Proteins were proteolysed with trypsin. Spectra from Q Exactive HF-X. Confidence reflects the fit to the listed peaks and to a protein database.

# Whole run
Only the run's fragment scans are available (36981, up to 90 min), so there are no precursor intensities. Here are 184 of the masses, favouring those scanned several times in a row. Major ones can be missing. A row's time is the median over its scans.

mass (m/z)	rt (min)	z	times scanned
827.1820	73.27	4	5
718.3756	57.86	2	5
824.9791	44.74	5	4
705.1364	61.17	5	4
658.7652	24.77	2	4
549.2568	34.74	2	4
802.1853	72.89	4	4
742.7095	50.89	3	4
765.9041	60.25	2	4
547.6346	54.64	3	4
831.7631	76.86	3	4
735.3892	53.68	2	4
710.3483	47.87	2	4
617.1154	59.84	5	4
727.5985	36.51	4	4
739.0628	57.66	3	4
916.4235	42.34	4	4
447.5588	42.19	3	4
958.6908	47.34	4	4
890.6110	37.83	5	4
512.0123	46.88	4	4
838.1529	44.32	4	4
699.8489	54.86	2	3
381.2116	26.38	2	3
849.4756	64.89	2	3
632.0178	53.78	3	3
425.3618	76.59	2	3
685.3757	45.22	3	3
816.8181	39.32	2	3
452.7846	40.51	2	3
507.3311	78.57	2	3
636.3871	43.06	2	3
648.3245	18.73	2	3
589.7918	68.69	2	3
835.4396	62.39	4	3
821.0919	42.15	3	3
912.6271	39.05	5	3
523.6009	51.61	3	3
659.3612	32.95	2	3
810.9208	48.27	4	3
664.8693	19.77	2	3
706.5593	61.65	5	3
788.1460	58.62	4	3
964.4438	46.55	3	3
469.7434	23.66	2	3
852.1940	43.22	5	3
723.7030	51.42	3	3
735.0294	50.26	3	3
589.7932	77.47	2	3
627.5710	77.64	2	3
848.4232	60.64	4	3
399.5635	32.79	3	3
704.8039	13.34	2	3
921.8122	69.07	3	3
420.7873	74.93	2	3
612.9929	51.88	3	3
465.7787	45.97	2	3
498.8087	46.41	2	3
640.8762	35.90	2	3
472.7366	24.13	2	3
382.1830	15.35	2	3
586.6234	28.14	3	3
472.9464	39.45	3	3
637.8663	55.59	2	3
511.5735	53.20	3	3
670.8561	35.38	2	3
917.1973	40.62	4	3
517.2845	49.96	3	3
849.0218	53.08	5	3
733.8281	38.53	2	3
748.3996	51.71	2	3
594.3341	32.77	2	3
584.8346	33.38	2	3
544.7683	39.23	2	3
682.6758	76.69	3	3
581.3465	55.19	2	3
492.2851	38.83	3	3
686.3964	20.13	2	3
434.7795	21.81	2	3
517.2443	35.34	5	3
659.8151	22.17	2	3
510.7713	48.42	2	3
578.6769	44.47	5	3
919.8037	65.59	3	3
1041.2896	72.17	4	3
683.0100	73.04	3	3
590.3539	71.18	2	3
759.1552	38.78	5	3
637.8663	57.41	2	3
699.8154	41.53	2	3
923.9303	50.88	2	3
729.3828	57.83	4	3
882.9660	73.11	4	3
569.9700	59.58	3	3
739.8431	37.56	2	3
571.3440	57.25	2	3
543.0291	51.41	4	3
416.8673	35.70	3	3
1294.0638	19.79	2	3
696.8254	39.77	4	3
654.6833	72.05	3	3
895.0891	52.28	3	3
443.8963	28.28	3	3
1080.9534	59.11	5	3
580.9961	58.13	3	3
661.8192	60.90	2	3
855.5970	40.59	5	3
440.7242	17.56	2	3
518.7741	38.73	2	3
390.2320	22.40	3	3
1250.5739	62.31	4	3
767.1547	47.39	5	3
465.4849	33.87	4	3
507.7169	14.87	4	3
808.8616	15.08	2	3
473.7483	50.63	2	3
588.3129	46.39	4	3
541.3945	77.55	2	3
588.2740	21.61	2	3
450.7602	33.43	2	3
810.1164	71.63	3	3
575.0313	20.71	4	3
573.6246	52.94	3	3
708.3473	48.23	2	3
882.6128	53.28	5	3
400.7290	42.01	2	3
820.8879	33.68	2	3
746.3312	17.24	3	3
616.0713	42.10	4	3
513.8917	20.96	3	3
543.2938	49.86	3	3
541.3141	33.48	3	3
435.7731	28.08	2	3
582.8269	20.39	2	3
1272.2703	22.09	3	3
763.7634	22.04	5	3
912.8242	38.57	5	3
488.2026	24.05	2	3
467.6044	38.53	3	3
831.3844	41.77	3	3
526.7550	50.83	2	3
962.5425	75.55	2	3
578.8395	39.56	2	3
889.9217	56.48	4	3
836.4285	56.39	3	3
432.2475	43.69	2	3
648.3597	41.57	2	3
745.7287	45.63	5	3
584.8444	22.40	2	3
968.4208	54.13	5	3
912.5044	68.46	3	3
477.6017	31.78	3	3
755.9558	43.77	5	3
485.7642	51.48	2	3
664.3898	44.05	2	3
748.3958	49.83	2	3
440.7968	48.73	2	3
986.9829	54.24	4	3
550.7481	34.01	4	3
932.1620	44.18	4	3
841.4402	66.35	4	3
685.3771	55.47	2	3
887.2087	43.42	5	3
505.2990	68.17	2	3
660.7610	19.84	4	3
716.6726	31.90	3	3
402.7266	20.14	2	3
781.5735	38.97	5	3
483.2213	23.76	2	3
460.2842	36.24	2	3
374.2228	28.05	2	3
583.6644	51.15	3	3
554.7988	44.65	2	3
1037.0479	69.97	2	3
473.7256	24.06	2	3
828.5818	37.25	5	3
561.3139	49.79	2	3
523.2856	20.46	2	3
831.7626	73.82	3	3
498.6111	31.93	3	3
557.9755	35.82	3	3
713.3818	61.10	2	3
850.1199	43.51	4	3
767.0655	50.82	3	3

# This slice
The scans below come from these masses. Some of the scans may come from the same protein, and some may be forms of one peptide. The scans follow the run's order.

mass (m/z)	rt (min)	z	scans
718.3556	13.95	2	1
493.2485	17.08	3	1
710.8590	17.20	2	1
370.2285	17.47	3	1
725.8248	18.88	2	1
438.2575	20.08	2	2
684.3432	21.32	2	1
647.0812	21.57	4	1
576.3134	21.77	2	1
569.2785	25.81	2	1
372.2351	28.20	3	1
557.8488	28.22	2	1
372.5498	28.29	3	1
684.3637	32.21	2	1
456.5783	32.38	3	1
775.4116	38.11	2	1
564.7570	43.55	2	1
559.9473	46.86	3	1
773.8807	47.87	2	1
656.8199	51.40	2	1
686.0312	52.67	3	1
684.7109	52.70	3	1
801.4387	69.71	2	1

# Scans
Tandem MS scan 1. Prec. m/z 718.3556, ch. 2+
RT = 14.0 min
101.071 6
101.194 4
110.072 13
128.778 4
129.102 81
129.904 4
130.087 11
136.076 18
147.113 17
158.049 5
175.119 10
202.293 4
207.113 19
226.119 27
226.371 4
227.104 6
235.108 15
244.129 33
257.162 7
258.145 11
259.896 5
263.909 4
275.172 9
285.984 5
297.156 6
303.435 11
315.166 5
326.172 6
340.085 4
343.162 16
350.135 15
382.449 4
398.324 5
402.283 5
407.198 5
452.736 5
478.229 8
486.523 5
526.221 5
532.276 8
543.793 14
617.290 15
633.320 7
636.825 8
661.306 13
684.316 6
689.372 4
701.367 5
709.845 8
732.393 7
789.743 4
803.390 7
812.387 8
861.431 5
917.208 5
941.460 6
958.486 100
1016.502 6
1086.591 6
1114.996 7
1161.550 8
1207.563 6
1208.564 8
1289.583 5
Top candidate: YADKPEVTQEQK
Confidence: very high
Labelled peaks: 101.07 -> Q immonium; 129.10 -> y1-H2O; 130.09 -> y1-NH3; 136.08 -> Y immonium; 147.11 -> y1; 207.11 -> a2; 227.10 -> int. PE; 235.11 -> b2; 244.13 -> int. DK; 257.16 -> y2-H2O; 258.15 -> y2-NH3; 275.17 -> y2; 315.17 -> int. ADK; 326.17 -> int. PEV; 350.14 -> b3; 478.23 -> b4; 532.28 -> y4; 543.79 -> y9++; 633.32 -> y5; 636.83 -> y11++; 684.32 -> int. PEVTQE; 709.85 -> prec-NH3++; 732.39 -> y6; 803.39 -> b7; 861.43 -> y7; 941.46 -> y8-NH3; 958.49 -> y8; 1161.55 -> b10

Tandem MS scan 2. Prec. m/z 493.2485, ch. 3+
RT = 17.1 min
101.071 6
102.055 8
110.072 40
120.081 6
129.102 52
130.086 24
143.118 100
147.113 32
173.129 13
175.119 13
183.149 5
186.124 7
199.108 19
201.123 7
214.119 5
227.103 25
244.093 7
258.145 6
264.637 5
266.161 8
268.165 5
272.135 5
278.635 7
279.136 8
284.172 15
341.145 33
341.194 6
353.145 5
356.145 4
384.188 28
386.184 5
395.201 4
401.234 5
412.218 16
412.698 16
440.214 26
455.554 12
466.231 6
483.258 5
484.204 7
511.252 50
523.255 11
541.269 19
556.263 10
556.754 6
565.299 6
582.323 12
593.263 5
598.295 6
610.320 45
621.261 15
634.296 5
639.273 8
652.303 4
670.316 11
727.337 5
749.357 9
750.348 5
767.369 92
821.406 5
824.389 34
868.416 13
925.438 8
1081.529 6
Top candidate: LPE[+57.0215]NVTPEEQHK
Confidence: low
Other possibilities: [+57.0215]-LPENVTPEEQHK [very low]
Labelled peaks for the leading candidate: 101.07 -> Q immonium; 102.06 -> E immonium; 110.07 -> H immonium; 129.10 -> y1-H2O; 130.09 -> y1-NH3; 147.11 -> y1; 173.13 -> int. VT-CO; 183.15 -> a2; 186.12 -> int. NV-CO; 199.11 -> int. TP; 201.12 -> int. VT; 214.12 -> int. NV; 227.10 -> int. PE; 266.16 -> y2-H2O; 284.17 -> y2; 356.15 -> int. PEE; 384.19 -> y6++; 395.20 -> y3-NH3; 412.22 -> int. NVTP; 455.55 -> y11+++; 483.26 -> a4; 484.20 -> int. PEEQ; 511.25 -> b4; 541.27 -> y4; 582.32 -> a5; 610.32 -> b5; 621.26 -> int. PEEQH; 634.30 -> y10++; 652.30 -> y5-H2O; 670.32 -> y5; 749.36 -> y6-H2O; 750.35 -> y6-NH3; 767.37 -> y6; 868.42 -> y7; 1081.53 -> y9

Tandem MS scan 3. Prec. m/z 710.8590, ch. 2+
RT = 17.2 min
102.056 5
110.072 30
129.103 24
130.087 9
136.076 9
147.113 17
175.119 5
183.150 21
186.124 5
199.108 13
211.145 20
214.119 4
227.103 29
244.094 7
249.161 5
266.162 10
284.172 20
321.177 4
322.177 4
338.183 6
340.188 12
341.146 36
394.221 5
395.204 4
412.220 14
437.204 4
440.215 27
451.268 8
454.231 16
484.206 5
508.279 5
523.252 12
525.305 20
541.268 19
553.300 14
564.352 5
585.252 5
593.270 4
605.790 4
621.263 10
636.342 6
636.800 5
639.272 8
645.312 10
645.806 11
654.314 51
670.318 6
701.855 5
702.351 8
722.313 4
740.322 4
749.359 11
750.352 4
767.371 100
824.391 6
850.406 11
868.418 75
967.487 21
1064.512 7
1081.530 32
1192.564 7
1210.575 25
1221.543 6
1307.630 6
Top candidate: LPENVTPEEQHK
Confidence: very high
Labelled peaks: 102.06 -> E immonium; 110.07 -> H immonium; 129.10 -> y1-H2O; 130.09 -> y1-NH3; 147.11 -> y1; 183.15 -> a2; 186.12 -> int. NV-CO; 199.11 -> int. TP; 211.15 -> b2; 214.12 -> int. NV; 227.10 -> int. PE; 244.09 -> int. EN; 266.16 -> y2-H2O; 284.17 -> y2; 322.18 -> b3-H2O; 340.19 -> b3; 341.15 -> int. PEN; 394.22 -> y3-H2O; 395.20 -> y3-NH3; 412.22 -> int. NVTP; 437.20 -> b4-NH3; 440.22 -> int. PENV; 454.23 -> b4; 484.21 -> int. PEEQ; 525.31 -> a5; 553.30 -> b5; 605.79 -> y10++; 621.26 -> int. PEEQH; 636.34 -> b6-H2O; 645.31 -> y11-H2O++; 645.81 -> y11-NH3++; 654.31 -> y11++; 670.32 -> y5; 701.86 -> prec-H2O++; 702.35 -> prec-NH3++; 749.36 -> y6-H2O; 767.37 -> y6; 850.41 -> y7-H2O; 868.42 -> y7; 967.49 -> y8; 1064.51 -> y9-NH3; 1081.53 -> y9; 1192.56 -> y10-H2O; 1210.58 -> y10; 1307.63 -> y11

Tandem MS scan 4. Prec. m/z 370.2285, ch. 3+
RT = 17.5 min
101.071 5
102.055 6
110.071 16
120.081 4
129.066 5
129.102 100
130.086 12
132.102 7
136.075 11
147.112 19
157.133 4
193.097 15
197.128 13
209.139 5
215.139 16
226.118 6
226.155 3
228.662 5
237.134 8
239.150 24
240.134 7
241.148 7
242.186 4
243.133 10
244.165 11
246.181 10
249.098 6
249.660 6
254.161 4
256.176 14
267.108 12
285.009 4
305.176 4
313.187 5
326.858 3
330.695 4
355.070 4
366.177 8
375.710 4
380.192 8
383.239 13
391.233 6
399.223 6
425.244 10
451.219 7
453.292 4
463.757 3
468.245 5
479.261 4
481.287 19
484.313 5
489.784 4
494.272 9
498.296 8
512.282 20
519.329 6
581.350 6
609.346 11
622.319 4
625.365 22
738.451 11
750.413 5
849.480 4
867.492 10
Top candidate: IKEIIEHVK
Confidence: very high
Labelled peaks: 102.06 -> E immonium; 110.07 -> H immonium; 129.10 -> y1-H2O; 130.09 -> y1-NH3; 147.11 -> y1; 242.19 -> b2; 246.18 -> y2; 313.19 -> y5++; 366.18 -> int. EHV; 380.19 -> int. IEH; 383.24 -> y3; 425.24 -> y7-H2O++; 479.26 -> int. IEHV; 484.31 -> b4; 489.78 -> y8-NH3++; 494.27 -> y4-H2O; 498.30 -> y8++; 512.28 -> y4; 625.37 -> y5; 738.45 -> y6; 849.48 -> y7-H2O; 867.49 -> y7

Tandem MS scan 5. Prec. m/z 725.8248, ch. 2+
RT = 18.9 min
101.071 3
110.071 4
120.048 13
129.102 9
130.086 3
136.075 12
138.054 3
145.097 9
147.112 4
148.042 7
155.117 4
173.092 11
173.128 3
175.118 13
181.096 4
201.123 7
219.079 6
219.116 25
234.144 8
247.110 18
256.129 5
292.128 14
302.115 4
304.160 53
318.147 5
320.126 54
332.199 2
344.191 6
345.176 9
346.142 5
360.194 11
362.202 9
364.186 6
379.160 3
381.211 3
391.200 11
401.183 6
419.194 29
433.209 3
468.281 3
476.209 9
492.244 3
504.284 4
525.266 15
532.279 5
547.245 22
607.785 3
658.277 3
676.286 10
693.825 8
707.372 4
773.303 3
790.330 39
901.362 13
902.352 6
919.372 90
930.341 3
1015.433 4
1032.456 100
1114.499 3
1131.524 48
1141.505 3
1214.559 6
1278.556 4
Top candidate: TAM[+15.9949]VIENEAGDER
Confidence: very high
Labelled peaks: 145.10 -> a2; 173.09 -> b2; 175.12 -> y1; 219.08 -> int. AM[+15.9949]; 219.12 -> int. M[+15.9949]V-CO; 247.11 -> int. M[+15.9949]V; 256.13 -> b3-CH4SO; 292.13 -> a3; 302.12 -> b3-H2O; 304.16 -> y2; 318.15 -> int. AM[+15.9949]V; 320.13 -> b3; 360.19 -> int. M[+15.9949]VI; 391.20 -> a4; 401.18 -> b4-H2O; 419.19 -> b4; 468.28 -> b5-CH4SO; 476.21 -> y4; 504.28 -> a5; 532.28 -> b5; 547.25 -> y5; 658.28 -> y6-H2O; 676.29 -> y6; 693.83 -> prec-CH4SO++; 773.30 -> y7-NH3; 790.33 -> y7; 901.36 -> y8-H2O; 902.35 -> y8-NH3; 919.37 -> y8; 1015.43 -> b10-NH3; 1032.46 -> b10; 1114.50 -> y10-NH3; 1131.52 -> y10; 1214.56 -> y11-CH4SO; 1278.56 -> y11

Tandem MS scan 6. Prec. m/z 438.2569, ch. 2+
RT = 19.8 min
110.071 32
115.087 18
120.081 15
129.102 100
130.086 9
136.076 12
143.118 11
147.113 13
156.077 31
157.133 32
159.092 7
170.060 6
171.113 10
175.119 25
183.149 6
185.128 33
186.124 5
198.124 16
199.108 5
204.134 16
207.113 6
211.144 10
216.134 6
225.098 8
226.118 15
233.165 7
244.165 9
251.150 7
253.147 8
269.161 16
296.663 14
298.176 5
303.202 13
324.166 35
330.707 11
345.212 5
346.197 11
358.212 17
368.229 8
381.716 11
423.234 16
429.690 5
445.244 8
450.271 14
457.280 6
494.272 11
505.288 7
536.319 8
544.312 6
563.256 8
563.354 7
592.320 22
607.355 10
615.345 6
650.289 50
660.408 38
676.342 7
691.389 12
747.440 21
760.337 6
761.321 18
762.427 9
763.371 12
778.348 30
Top candidate: LAVSHVIH
Confidence: very high
Labelled peaks: 110.07 -> H immonium; 156.08 -> y1; 157.13 -> a2; 185.13 -> b2; 251.15 -> y2-H2O; 253.15 -> y4++; 269.16 -> y2; 296.66 -> y5++; 324.17 -> int. VSH; 346.20 -> y6++; 368.23 -> y3; 381.72 -> y7++; 423.23 -> int. VSHV; 505.29 -> y4; 592.32 -> y5; 607.36 -> b6; 691.39 -> y6; 762.43 -> y7

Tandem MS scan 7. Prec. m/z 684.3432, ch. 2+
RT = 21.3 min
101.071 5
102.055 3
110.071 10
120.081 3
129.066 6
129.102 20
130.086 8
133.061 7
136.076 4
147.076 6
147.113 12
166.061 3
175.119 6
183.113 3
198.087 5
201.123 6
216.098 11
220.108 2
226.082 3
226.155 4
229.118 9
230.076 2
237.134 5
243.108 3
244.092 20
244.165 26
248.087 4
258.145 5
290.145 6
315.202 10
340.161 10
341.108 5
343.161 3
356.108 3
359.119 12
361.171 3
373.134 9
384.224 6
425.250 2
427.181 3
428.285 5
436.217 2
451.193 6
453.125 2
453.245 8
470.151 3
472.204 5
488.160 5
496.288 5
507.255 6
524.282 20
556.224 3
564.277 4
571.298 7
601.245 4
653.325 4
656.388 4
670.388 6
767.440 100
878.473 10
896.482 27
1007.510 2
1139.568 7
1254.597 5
Top candidate: LDNQ[+0.9840]EPGGQIAPK
Confidence: high
Other possibilities: LDN[+0.9840]QEPGGQIAPK [very low]
Labelled peaks for the leading candidate: 101.07 -> Q immonium; 102.06 -> E immonium; 129.10 -> y1-H2O; 130.09 -> y1-NH3; 147.11 -> y1; 201.12 -> a2; 216.10 -> int. NQ[+0.9840]-CO; 226.16 -> y2-H2O; 229.12 -> b2; 230.08 -> int. DN; 243.11 -> int. GGQ; 244.09 -> int. NQ[+0.9840]; 244.17 -> y2; 315.20 -> y3; 340.16 -> int. PGGQ; 343.16 -> b3; 359.12 -> int. DNQ[+0.9840]; 373.13 -> int. NQ[+0.9840]E; 384.22 -> y8++; 428.29 -> y4; 453.25 -> int. PGGQI; 472.20 -> b4; 488.16 -> int. DNQ[+0.9840]E; 524.28 -> int. PGGQIA; 601.25 -> b5; 670.39 -> y7; 767.44 -> y8; 878.47 -> y9-H2O; 896.48 -> y9; 1007.51 -> y10-H2O; 1139.57 -> y11; 1254.60 -> y12

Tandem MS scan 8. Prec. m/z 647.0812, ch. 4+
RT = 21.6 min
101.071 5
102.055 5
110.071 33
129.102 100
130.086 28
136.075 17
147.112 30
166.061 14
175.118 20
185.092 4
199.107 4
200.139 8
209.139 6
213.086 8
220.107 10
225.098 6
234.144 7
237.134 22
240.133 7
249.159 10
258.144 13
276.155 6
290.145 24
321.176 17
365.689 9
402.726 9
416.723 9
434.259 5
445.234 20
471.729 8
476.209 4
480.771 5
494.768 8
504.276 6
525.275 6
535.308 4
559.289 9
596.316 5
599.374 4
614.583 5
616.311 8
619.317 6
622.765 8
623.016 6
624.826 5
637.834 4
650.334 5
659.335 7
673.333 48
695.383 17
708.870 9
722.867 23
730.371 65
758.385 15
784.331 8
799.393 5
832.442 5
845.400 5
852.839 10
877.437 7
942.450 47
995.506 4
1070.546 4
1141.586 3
Top candidate: ARAPELGHGVEGGNVAKPDPEVTER
Confidence: very high
Labelled peaks: 102.06 -> E immonium; 110.07 -> H immonium; 175.12 -> y1; 185.09 -> int. PD-CO; 200.14 -> int. AK; 213.09 -> int. PD; 365.69 -> y6++; 416.72 -> b8++; 445.23 -> b9++; 471.73 -> y8++; 494.77 -> b10++; 504.28 -> y4; 525.28 -> b5; 559.29 -> b11++; 616.31 -> b13++; 619.32 -> b19+++; 673.33 -> b14++; 695.38 -> b7; 722.87 -> b15++; 730.37 -> y6; 758.39 -> b16++; 799.39 -> y15++; 832.44 -> b8; 845.40 -> y7; 877.44 -> y17++; 942.45 -> y8; 1070.55 -> y9; 1141.59 -> y10

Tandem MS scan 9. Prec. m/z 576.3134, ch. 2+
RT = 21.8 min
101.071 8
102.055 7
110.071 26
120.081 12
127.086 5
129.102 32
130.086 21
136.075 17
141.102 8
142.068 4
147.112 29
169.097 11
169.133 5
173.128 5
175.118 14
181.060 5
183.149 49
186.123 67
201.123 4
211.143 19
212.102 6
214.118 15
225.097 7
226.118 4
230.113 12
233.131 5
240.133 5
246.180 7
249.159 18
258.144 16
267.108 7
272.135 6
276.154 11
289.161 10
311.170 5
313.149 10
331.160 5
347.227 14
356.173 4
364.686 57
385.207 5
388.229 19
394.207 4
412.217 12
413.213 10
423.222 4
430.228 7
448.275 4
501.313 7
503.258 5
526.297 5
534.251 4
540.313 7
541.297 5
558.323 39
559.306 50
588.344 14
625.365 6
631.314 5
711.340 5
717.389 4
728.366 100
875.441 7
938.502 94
Top candidate: NVPIPQEQAR
Confidence: very high
Labelled peaks: 101.07 -> Q immonium; 102.06 -> E immonium; 175.12 -> y1; 186.12 -> a2; 214.12 -> b2; 311.17 -> b3; 356.17 -> y6-NH3++; 364.69 -> y6++; 503.26 -> y4; 631.31 -> y5; 711.34 -> y6-NH3; 728.37 -> y6; 938.50 -> y8

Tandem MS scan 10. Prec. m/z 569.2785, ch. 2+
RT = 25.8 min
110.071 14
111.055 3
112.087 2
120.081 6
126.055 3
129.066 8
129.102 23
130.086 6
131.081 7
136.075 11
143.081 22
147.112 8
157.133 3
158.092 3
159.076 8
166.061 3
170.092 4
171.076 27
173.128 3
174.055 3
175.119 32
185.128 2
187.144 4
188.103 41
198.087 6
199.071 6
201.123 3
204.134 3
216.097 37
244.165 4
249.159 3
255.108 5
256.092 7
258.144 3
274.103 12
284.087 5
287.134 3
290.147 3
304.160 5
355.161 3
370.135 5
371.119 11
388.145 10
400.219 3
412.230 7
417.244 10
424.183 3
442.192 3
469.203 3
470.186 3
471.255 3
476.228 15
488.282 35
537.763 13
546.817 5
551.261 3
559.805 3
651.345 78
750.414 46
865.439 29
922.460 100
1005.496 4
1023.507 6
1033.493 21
Top candidate: NTGDVYALER
Confidence: very high
Labelled peaks: 112.09 -> R-NH3 immonium; 131.08 -> int. TG-CO; 136.08 -> Y immonium; 157.13 -> int. AL-CO; 158.09 -> y1-NH3; 159.08 -> int. TG; 175.12 -> y1; 185.13 -> int. AL; 188.10 -> a2; 198.09 -> b2-H2O; 199.07 -> b2-NH3; 216.10 -> b2; 255.11 -> b3-H2O; 256.09 -> b3-NH3; 274.10 -> int. TGD; 287.13 -> y2-NH3; 304.16 -> y2; 370.14 -> b4-H2O; 371.12 -> b4-NH3; 388.15 -> b4; 400.22 -> y3-NH3; 417.24 -> y3; 469.20 -> b5-H2O; 470.19 -> b5-NH3; 471.26 -> y4-NH3; 488.28 -> y4; 651.35 -> y5; 750.41 -> y6; 865.44 -> y7; 922.46 -> y8; 1005.50 -> y9-H2O; 1023.51 -> y9

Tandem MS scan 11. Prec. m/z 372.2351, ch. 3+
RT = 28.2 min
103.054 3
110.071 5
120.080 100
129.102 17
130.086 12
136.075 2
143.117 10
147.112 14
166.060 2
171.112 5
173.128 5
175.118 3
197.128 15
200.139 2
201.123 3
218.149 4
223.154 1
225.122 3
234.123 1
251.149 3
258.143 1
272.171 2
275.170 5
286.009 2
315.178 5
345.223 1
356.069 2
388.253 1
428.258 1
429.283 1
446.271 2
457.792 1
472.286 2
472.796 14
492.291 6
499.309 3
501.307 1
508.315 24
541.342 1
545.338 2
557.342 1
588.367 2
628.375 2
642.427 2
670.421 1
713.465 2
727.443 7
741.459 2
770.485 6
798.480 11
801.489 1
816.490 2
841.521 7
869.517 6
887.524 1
Top candidate: GLSLTRVGLAK
Confidence: very high
From: Major facilitator superfamily domain-containing protein 3 (MFSD3, Q96ES6)
Labelled peaks: 129.10 -> y1-H2O; 130.09 -> y1-NH3; 143.12 -> a2; 147.11 -> y1; 171.11 -> b2; 200.14 -> y2-H2O; 201.12 -> y2-NH3; 218.15 -> y2; 258.14 -> b3; 388.25 -> y4; 429.28 -> y8++; 472.80 -> y9++; 628.38 -> b6; 727.44 -> b7

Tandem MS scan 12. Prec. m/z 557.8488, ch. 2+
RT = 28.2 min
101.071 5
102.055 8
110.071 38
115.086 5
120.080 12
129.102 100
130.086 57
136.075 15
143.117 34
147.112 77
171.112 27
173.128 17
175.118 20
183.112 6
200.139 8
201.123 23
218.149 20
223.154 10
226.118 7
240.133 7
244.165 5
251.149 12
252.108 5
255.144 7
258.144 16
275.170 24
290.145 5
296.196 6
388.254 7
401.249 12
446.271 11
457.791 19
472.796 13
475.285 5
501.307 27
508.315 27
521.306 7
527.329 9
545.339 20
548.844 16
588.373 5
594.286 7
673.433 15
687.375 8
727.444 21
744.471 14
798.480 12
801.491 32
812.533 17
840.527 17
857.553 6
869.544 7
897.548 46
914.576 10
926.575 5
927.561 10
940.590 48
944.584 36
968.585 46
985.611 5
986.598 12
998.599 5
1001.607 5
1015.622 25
The same neutral mass as scan 11, at another charge and at about the same time. Recurring here: that scan's b2, b3, b7, y1, y2, y4 and y9++.
Top candidate: GLSLTRVGLAK
Confidence: high
Other possibilities: GLSLRTVGLAK [very low]
From: Major facilitator superfamily domain-containing protein 3 (MFSD3, Q96ES6)
Labelled peaks for the leading candidate: 129.10 -> y1-H2O; 130.09 -> y1-NH3; 143.12 -> a2; 147.11 -> y1; 171.11 -> b2; 200.14 -> y2-H2O; 201.12 -> y2-NH3; 218.15 -> y2; 240.13 -> b3-H2O; 244.17 -> y5++; 258.14 -> b3; 388.25 -> y4; 472.80 -> y9++; 548.84 -> prec-H2O++; 727.44 -> b7; 744.47 -> y7; 840.53 -> y8-NH3; 857.55 -> y8; 897.55 -> b9; 926.58 -> y9-H2O; 927.56 -> y9-NH3; 940.59 -> a10; 944.58 -> y9; 968.59 -> b10

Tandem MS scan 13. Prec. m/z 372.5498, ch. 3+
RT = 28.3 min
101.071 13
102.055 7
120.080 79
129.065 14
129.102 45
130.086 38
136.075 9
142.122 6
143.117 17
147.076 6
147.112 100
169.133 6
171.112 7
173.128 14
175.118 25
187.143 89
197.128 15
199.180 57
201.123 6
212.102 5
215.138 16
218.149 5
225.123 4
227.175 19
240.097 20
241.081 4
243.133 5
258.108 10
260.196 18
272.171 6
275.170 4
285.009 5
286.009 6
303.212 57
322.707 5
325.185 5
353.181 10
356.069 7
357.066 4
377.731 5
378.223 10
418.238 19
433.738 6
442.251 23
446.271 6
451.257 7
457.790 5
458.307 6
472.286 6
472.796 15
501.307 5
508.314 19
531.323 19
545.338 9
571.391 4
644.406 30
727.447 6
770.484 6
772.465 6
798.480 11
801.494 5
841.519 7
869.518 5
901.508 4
Top candidate: TIEQLLDKR
Confidence: very high
Labelled peaks: 101.07 -> Q immonium; 102.06 -> E immonium; 175.12 -> y1; 187.14 -> a2; 197.13 -> b2-H2O; 215.14 -> b2; 303.21 -> y2; 322.71 -> y5++; 377.73 -> y6-H2O++; 378.22 -> y6-NH3++; 418.24 -> y3; 442.25 -> y7-H2O++; 451.26 -> y7++; 531.32 -> y4; 644.41 -> y5; 772.47 -> y6; 901.51 -> y7

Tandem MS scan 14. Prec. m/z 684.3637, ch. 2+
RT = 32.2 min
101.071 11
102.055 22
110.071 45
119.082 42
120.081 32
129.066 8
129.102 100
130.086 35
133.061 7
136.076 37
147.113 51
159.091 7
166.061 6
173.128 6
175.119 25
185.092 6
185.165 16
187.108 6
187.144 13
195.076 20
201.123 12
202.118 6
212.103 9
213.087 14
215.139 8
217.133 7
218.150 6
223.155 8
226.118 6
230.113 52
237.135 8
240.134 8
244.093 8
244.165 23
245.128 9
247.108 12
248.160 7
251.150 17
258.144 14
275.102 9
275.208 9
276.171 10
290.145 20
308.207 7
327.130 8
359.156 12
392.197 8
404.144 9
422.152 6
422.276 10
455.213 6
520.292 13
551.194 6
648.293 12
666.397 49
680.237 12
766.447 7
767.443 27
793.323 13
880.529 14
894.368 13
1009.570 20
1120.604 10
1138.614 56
Top candidate: TQEELTPFFKK
Confidence: very high
Labelled peaks: 101.07 -> Q immonium; 102.06 -> E immonium; 120.08 -> F immonium; 129.10 -> y1-H2O; 130.09 -> y1-NH3; 147.11 -> y1; 202.12 -> a2; 212.10 -> b2-H2O; 213.09 -> b2-NH3; 230.11 -> b2; 275.21 -> y2; 359.16 -> b3; 392.20 -> int. PFF; 422.28 -> y3; 520.29 -> int. PFFK; 666.40 -> y5; 767.44 -> y6; 880.53 -> y7; 1009.57 -> y8; 1120.60 -> y9-H2O; 1138.61 -> y9

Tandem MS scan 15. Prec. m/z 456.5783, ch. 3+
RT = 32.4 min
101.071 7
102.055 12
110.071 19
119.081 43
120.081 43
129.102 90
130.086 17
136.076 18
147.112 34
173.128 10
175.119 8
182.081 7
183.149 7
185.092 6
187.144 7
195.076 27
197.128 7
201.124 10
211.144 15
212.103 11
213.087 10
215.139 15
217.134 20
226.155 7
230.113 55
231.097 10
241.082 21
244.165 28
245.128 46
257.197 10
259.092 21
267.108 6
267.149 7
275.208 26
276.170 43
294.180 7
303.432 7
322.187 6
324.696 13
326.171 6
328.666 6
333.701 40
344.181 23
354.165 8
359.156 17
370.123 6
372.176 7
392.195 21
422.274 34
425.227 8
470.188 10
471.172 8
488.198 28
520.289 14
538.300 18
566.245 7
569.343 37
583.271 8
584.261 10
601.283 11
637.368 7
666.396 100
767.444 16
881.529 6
The same neutral mass as scan 14, in a different charge state and at about the same time. Shared peaks include that scan's b2, b3, y1, y2, y3, y5 and y6.
Top candidate: TQEELTPFFKK
Confidence: very high
Labelled peaks: 101.07 -> Q immonium; 102.06 -> E immonium; 120.08 -> F immonium; 129.10 -> y1-H2O; 130.09 -> y1-NH3; 147.11 -> y1; 187.14 -> int. LT-CO; 197.13 -> int. LT-H2O; 212.10 -> b2-H2O; 213.09 -> b2-NH3; 215.14 -> int. LT; 217.13 -> int. PF-CO; 230.11 -> b2; 231.10 -> int. EE-CO; 241.08 -> int. EE-H2O; 245.13 -> int. PF; 257.20 -> y2-H2O; 259.09 -> int. EE; 275.21 -> y2; 276.17 -> int. FK; 326.17 -> int. ELT-H2O; 333.70 -> y5++; 344.18 -> int. ELT; 354.17 -> int. EEL-H2O; 359.16 -> b3; 372.18 -> int. EEL; 392.20 -> int. PFF; 422.27 -> y3; 470.19 -> b4-H2O; 471.17 -> b4-NH3; 488.20 -> b4; 520.29 -> int. PFFK; 569.34 -> y4; 583.27 -> b5-H2O; 584.26 -> b5-NH3; 601.28 -> b5; 666.40 -> y5; 767.44 -> y6

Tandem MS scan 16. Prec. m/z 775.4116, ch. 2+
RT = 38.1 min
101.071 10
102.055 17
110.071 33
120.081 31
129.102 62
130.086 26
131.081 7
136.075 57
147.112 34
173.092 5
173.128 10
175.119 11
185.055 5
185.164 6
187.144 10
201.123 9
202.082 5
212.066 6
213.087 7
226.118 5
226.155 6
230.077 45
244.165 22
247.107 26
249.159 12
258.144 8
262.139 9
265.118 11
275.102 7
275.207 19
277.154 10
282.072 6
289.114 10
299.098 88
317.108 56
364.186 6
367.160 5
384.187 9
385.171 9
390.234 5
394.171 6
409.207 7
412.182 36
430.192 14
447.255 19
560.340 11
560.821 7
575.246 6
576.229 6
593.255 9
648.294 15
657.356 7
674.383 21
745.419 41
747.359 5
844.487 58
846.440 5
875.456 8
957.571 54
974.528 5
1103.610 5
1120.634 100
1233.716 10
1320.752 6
Top candidate: DNSIYIVANIGDKK
Confidence: very high
Labelled peaks: 129.10 -> y1-H2O; 130.09 -> y1-NH3; 136.08 -> Y immonium; 147.11 -> y1; 173.13 -> int. SI-CO; 201.12 -> int. SI; 202.08 -> a2; 212.07 -> b2-H2O; 230.08 -> b2; 249.16 -> int. IY-CO; 275.21 -> y2; 277.15 -> int. IY; 289.11 -> a3; 299.10 -> b3-H2O; 317.11 -> b3; 364.19 -> int. SIY; 390.23 -> y3; 412.18 -> b4-H2O; 430.19 -> b4; 447.26 -> y4; 560.34 -> y5; 560.82 -> y10++; 575.25 -> b5-H2O; 576.23 -> b5-NH3; 593.26 -> b5; 657.36 -> y6-NH3; 674.38 -> y6; 745.42 -> y7; 844.49 -> y8; 957.57 -> y9; 1103.61 -> y10-NH3; 1120.63 -> y10; 1233.72 -> y11; 1320.75 -> y12

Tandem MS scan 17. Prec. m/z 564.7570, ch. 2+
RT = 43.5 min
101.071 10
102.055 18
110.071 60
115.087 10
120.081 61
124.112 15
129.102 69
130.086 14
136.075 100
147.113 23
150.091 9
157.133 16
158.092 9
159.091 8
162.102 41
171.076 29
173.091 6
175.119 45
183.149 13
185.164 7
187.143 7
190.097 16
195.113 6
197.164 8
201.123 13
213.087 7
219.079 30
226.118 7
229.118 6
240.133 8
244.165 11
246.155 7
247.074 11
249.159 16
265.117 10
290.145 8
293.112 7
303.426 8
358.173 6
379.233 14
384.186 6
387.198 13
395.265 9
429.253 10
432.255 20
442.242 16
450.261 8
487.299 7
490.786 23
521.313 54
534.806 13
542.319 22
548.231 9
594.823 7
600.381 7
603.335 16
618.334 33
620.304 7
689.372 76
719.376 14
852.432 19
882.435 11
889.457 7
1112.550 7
Top candidate: DMYVDLNMK
Confidence: very high
Labelled peaks: 129.10 -> y1-H2O; 130.09 -> y1-NH3; 136.08 -> Y immonium; 147.11 -> y1; 219.08 -> a2; 247.07 -> b2; 620.30 -> y5; 719.38 -> y6; 882.44 -> y7

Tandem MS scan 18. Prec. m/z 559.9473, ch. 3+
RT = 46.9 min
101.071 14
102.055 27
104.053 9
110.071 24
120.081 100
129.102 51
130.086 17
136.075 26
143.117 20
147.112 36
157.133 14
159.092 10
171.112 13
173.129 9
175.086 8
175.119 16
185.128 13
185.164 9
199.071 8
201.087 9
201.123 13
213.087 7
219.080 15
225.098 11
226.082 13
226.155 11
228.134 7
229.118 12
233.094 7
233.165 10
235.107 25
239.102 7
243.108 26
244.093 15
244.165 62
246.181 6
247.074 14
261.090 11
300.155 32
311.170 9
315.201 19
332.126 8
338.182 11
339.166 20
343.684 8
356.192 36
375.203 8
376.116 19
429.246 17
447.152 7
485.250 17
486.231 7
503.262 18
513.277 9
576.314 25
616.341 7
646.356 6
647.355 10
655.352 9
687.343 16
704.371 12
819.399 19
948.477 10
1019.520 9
Top candidate: QNLFLNEDQFNAPK
Confidence: very high
Labelled peaks: 101.07 -> a1; 102.06 -> E immonium; 120.08 -> F immonium; 129.10 -> y1-H2O; 130.09 -> y1-NH3; 147.11 -> y1; 225.10 -> b2-H2O; 226.08 -> b2-NH3; 226.16 -> y2-H2O; 228.13 -> int. NL; 243.11 -> b2; 244.09 -> int. NE; 244.17 -> y2; 315.20 -> y3; 338.18 -> b3-H2O; 339.17 -> b3-NH3; 356.19 -> b3; 375.20 -> int. NLF; 429.25 -> y4; 485.25 -> b4-H2O; 486.23 -> b4-NH3; 503.26 -> b4; 576.31 -> y5; 616.34 -> b5; 687.34 -> y6-NH3; 704.37 -> y6; 819.40 -> y7

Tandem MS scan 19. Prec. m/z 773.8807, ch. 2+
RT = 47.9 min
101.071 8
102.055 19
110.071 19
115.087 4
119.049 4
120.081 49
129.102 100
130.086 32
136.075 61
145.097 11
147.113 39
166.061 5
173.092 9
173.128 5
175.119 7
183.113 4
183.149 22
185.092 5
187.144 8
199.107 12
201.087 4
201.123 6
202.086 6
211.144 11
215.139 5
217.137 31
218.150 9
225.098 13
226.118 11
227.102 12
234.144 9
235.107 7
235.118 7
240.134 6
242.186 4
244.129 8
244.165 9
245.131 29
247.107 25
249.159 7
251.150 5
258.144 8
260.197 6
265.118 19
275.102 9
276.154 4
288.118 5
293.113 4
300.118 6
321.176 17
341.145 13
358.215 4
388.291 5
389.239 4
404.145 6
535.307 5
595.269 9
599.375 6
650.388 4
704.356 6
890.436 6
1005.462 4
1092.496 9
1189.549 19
Top candidate: MLLPSDWSQEAAAK
Confidence: very high
Labelled peaks: 101.07 -> Q immonium; 102.06 -> E immonium; 129.10 -> y1-H2O; 130.09 -> y1-NH3; 147.11 -> y1; 201.12 -> y2-NH3; 217.14 -> a2; 218.15 -> y2; 245.13 -> b2; 300.12 -> int. PSD; 358.22 -> b3; 704.36 -> y7; 890.44 -> y8; 1005.46 -> y9; 1092.50 -> y10; 1189.55 -> y11

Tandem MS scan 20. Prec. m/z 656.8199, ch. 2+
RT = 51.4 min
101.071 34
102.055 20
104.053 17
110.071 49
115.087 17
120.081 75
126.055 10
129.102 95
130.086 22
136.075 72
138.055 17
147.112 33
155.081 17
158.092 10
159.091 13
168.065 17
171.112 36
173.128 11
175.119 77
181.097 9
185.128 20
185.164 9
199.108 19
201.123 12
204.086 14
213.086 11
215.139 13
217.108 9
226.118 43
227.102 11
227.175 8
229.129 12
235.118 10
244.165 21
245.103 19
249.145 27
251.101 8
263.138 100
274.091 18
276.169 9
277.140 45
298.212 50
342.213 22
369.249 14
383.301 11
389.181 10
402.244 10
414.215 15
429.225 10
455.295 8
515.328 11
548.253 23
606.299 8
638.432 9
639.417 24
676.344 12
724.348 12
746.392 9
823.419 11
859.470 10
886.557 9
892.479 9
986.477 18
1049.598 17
Top candidate: TPQYFKPGMPF
Confidence: very high
Labelled peaks: 101.07 -> Q immonium; 104.05 -> M immonium; 120.08 -> F immonium; 136.08 -> Y immonium; 171.11 -> a2; 181.10 -> b2-H2O; 199.11 -> b2; 263.14 -> y2; 389.18 -> int. PQY; 414.22 -> int. KPGM; 548.25 -> y5; 606.30 -> y10++; 676.34 -> y6; 823.42 -> y7; 986.48 -> y8

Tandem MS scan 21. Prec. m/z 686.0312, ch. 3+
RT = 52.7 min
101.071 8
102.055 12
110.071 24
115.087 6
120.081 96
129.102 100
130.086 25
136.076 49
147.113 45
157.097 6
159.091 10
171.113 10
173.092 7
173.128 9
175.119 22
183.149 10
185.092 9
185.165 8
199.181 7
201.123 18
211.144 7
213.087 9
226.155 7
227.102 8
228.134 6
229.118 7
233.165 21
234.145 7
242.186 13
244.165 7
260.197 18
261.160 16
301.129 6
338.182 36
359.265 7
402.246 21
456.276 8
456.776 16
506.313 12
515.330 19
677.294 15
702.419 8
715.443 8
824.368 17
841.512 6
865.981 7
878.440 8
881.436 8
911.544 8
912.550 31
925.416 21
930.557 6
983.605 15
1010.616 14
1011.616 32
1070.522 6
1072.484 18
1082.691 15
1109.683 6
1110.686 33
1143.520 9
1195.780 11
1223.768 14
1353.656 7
Top candidate: FLLKAEPLAFTFSHDYR with an M+1 precursor
Confidence: very high
Labelled peaks: 102.06 -> E immonium; 110.07 -> H immonium; 120.08 -> F immonium; 136.08 -> Y immonium; 175.12 -> y1; 233.17 -> a2; 261.16 -> b2; 338.18 -> y2; 456.78 -> b8++; 677.29 -> y5; 702.42 -> b6; 824.37 -> y6; 912.55 -> b8; 925.42 -> y7; 1072.48 -> y8; 1143.52 -> y9; 1353.66 -> y11

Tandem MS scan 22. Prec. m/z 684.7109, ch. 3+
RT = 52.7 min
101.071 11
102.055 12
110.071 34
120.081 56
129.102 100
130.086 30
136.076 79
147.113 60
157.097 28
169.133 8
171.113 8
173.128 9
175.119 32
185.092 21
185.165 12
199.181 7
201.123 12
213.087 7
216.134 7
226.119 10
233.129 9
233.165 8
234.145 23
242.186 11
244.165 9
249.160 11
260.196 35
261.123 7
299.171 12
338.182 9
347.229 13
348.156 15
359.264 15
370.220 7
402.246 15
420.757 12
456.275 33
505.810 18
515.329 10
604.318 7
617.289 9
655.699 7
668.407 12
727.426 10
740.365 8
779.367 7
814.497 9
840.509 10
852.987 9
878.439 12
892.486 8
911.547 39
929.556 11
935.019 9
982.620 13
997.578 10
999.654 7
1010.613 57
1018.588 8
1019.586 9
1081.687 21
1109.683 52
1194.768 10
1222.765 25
Top candidate: SPYIDKITHYNFLILSK
Confidence: high
Labelled peaks: 110.07 -> H immonium; 120.08 -> F immonium; 129.10 -> y1-H2O; 130.09 -> y1-NH3; 136.08 -> Y immonium; 147.11 -> y1; 157.10 -> a2; 185.09 -> b2; 216.13 -> y2-H2O; 234.15 -> y2; 347.23 -> y3; 348.16 -> b3; 655.70 -> y16+++; 740.37 -> b12++; 852.99 -> y14++; 997.58 -> y8

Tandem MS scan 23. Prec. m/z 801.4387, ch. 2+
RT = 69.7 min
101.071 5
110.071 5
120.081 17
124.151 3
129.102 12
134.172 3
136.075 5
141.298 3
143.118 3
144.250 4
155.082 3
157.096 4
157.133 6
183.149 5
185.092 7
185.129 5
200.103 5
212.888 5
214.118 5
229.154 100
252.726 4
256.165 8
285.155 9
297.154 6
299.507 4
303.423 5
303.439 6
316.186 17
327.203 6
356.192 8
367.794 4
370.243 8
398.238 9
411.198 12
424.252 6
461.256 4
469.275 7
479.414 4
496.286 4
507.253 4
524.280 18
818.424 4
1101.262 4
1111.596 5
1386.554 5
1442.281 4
Top candidate: ALAAAAPAQNIFFSPL
Confidence: high
Labelled peaks: 101.07 -> Q immonium; 120.08 -> F immonium; 157.10 -> int. SP-CO; 157.13 -> a2; 185.09 -> int. SP; 185.13 -> b2; 200.10 -> int. AQ; 214.12 -> int. AAA; 229.15 -> y2; 256.17 -> b3; 285.16 -> int. AAAA; 297.15 -> int. PAQ; 316.19 -> y3; 327.20 -> b4; 356.19 -> int. QNI; 370.24 -> a5; 398.24 -> b5; 411.20 -> int. PAQN; 469.28 -> b6; 524.28 -> int. PAQNI

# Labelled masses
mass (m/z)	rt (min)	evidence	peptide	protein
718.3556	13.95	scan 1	YADKPEVTQEQK	-
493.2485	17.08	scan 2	LPE[+57.0215]NVTPEEQHK (uncertain)	-
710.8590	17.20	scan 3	LPENVTPEEQHK	-
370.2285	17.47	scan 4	IKEIIEHVK	-
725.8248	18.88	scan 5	TAM[+15.9949]VIENEAGDER	-
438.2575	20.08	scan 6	LAVSHVIH	-
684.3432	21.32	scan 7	LDNQ[+0.9840]EPGGQIAPK (site uncertain)	-
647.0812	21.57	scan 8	ARAPELGHGVEGGNVAKPDPEVTER	-
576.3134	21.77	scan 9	NVPIPQEQAR	-
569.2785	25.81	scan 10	NTGDVYALER	-
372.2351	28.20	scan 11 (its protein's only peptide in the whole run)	GLSLTRVGLAK	MFSD3 (rests on one peptide)
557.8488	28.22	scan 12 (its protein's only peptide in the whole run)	GLSLTRVGLAK	MFSD3 (rests on one peptide)
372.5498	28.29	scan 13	TIEQLLDKR	-
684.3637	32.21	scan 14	TQEELTPFFKK	-
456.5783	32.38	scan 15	TQEELTPFFKK	-
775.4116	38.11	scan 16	DNSIYIVANIGDKK	-
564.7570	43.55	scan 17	DMYVDLNMK	-
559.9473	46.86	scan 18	QNLFLNEDQFNAPK	-
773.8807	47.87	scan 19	MLLPSDWSQEAAAK	-
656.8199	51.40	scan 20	TPQYFKPGMPF	-
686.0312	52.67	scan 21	FLLKAEPLAFTFSHDYR with an M+1 precursor	-
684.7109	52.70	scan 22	SPYIDKITHYNFLILSK	-
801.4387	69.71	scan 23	ALAAAAPAQNIFFSPL	-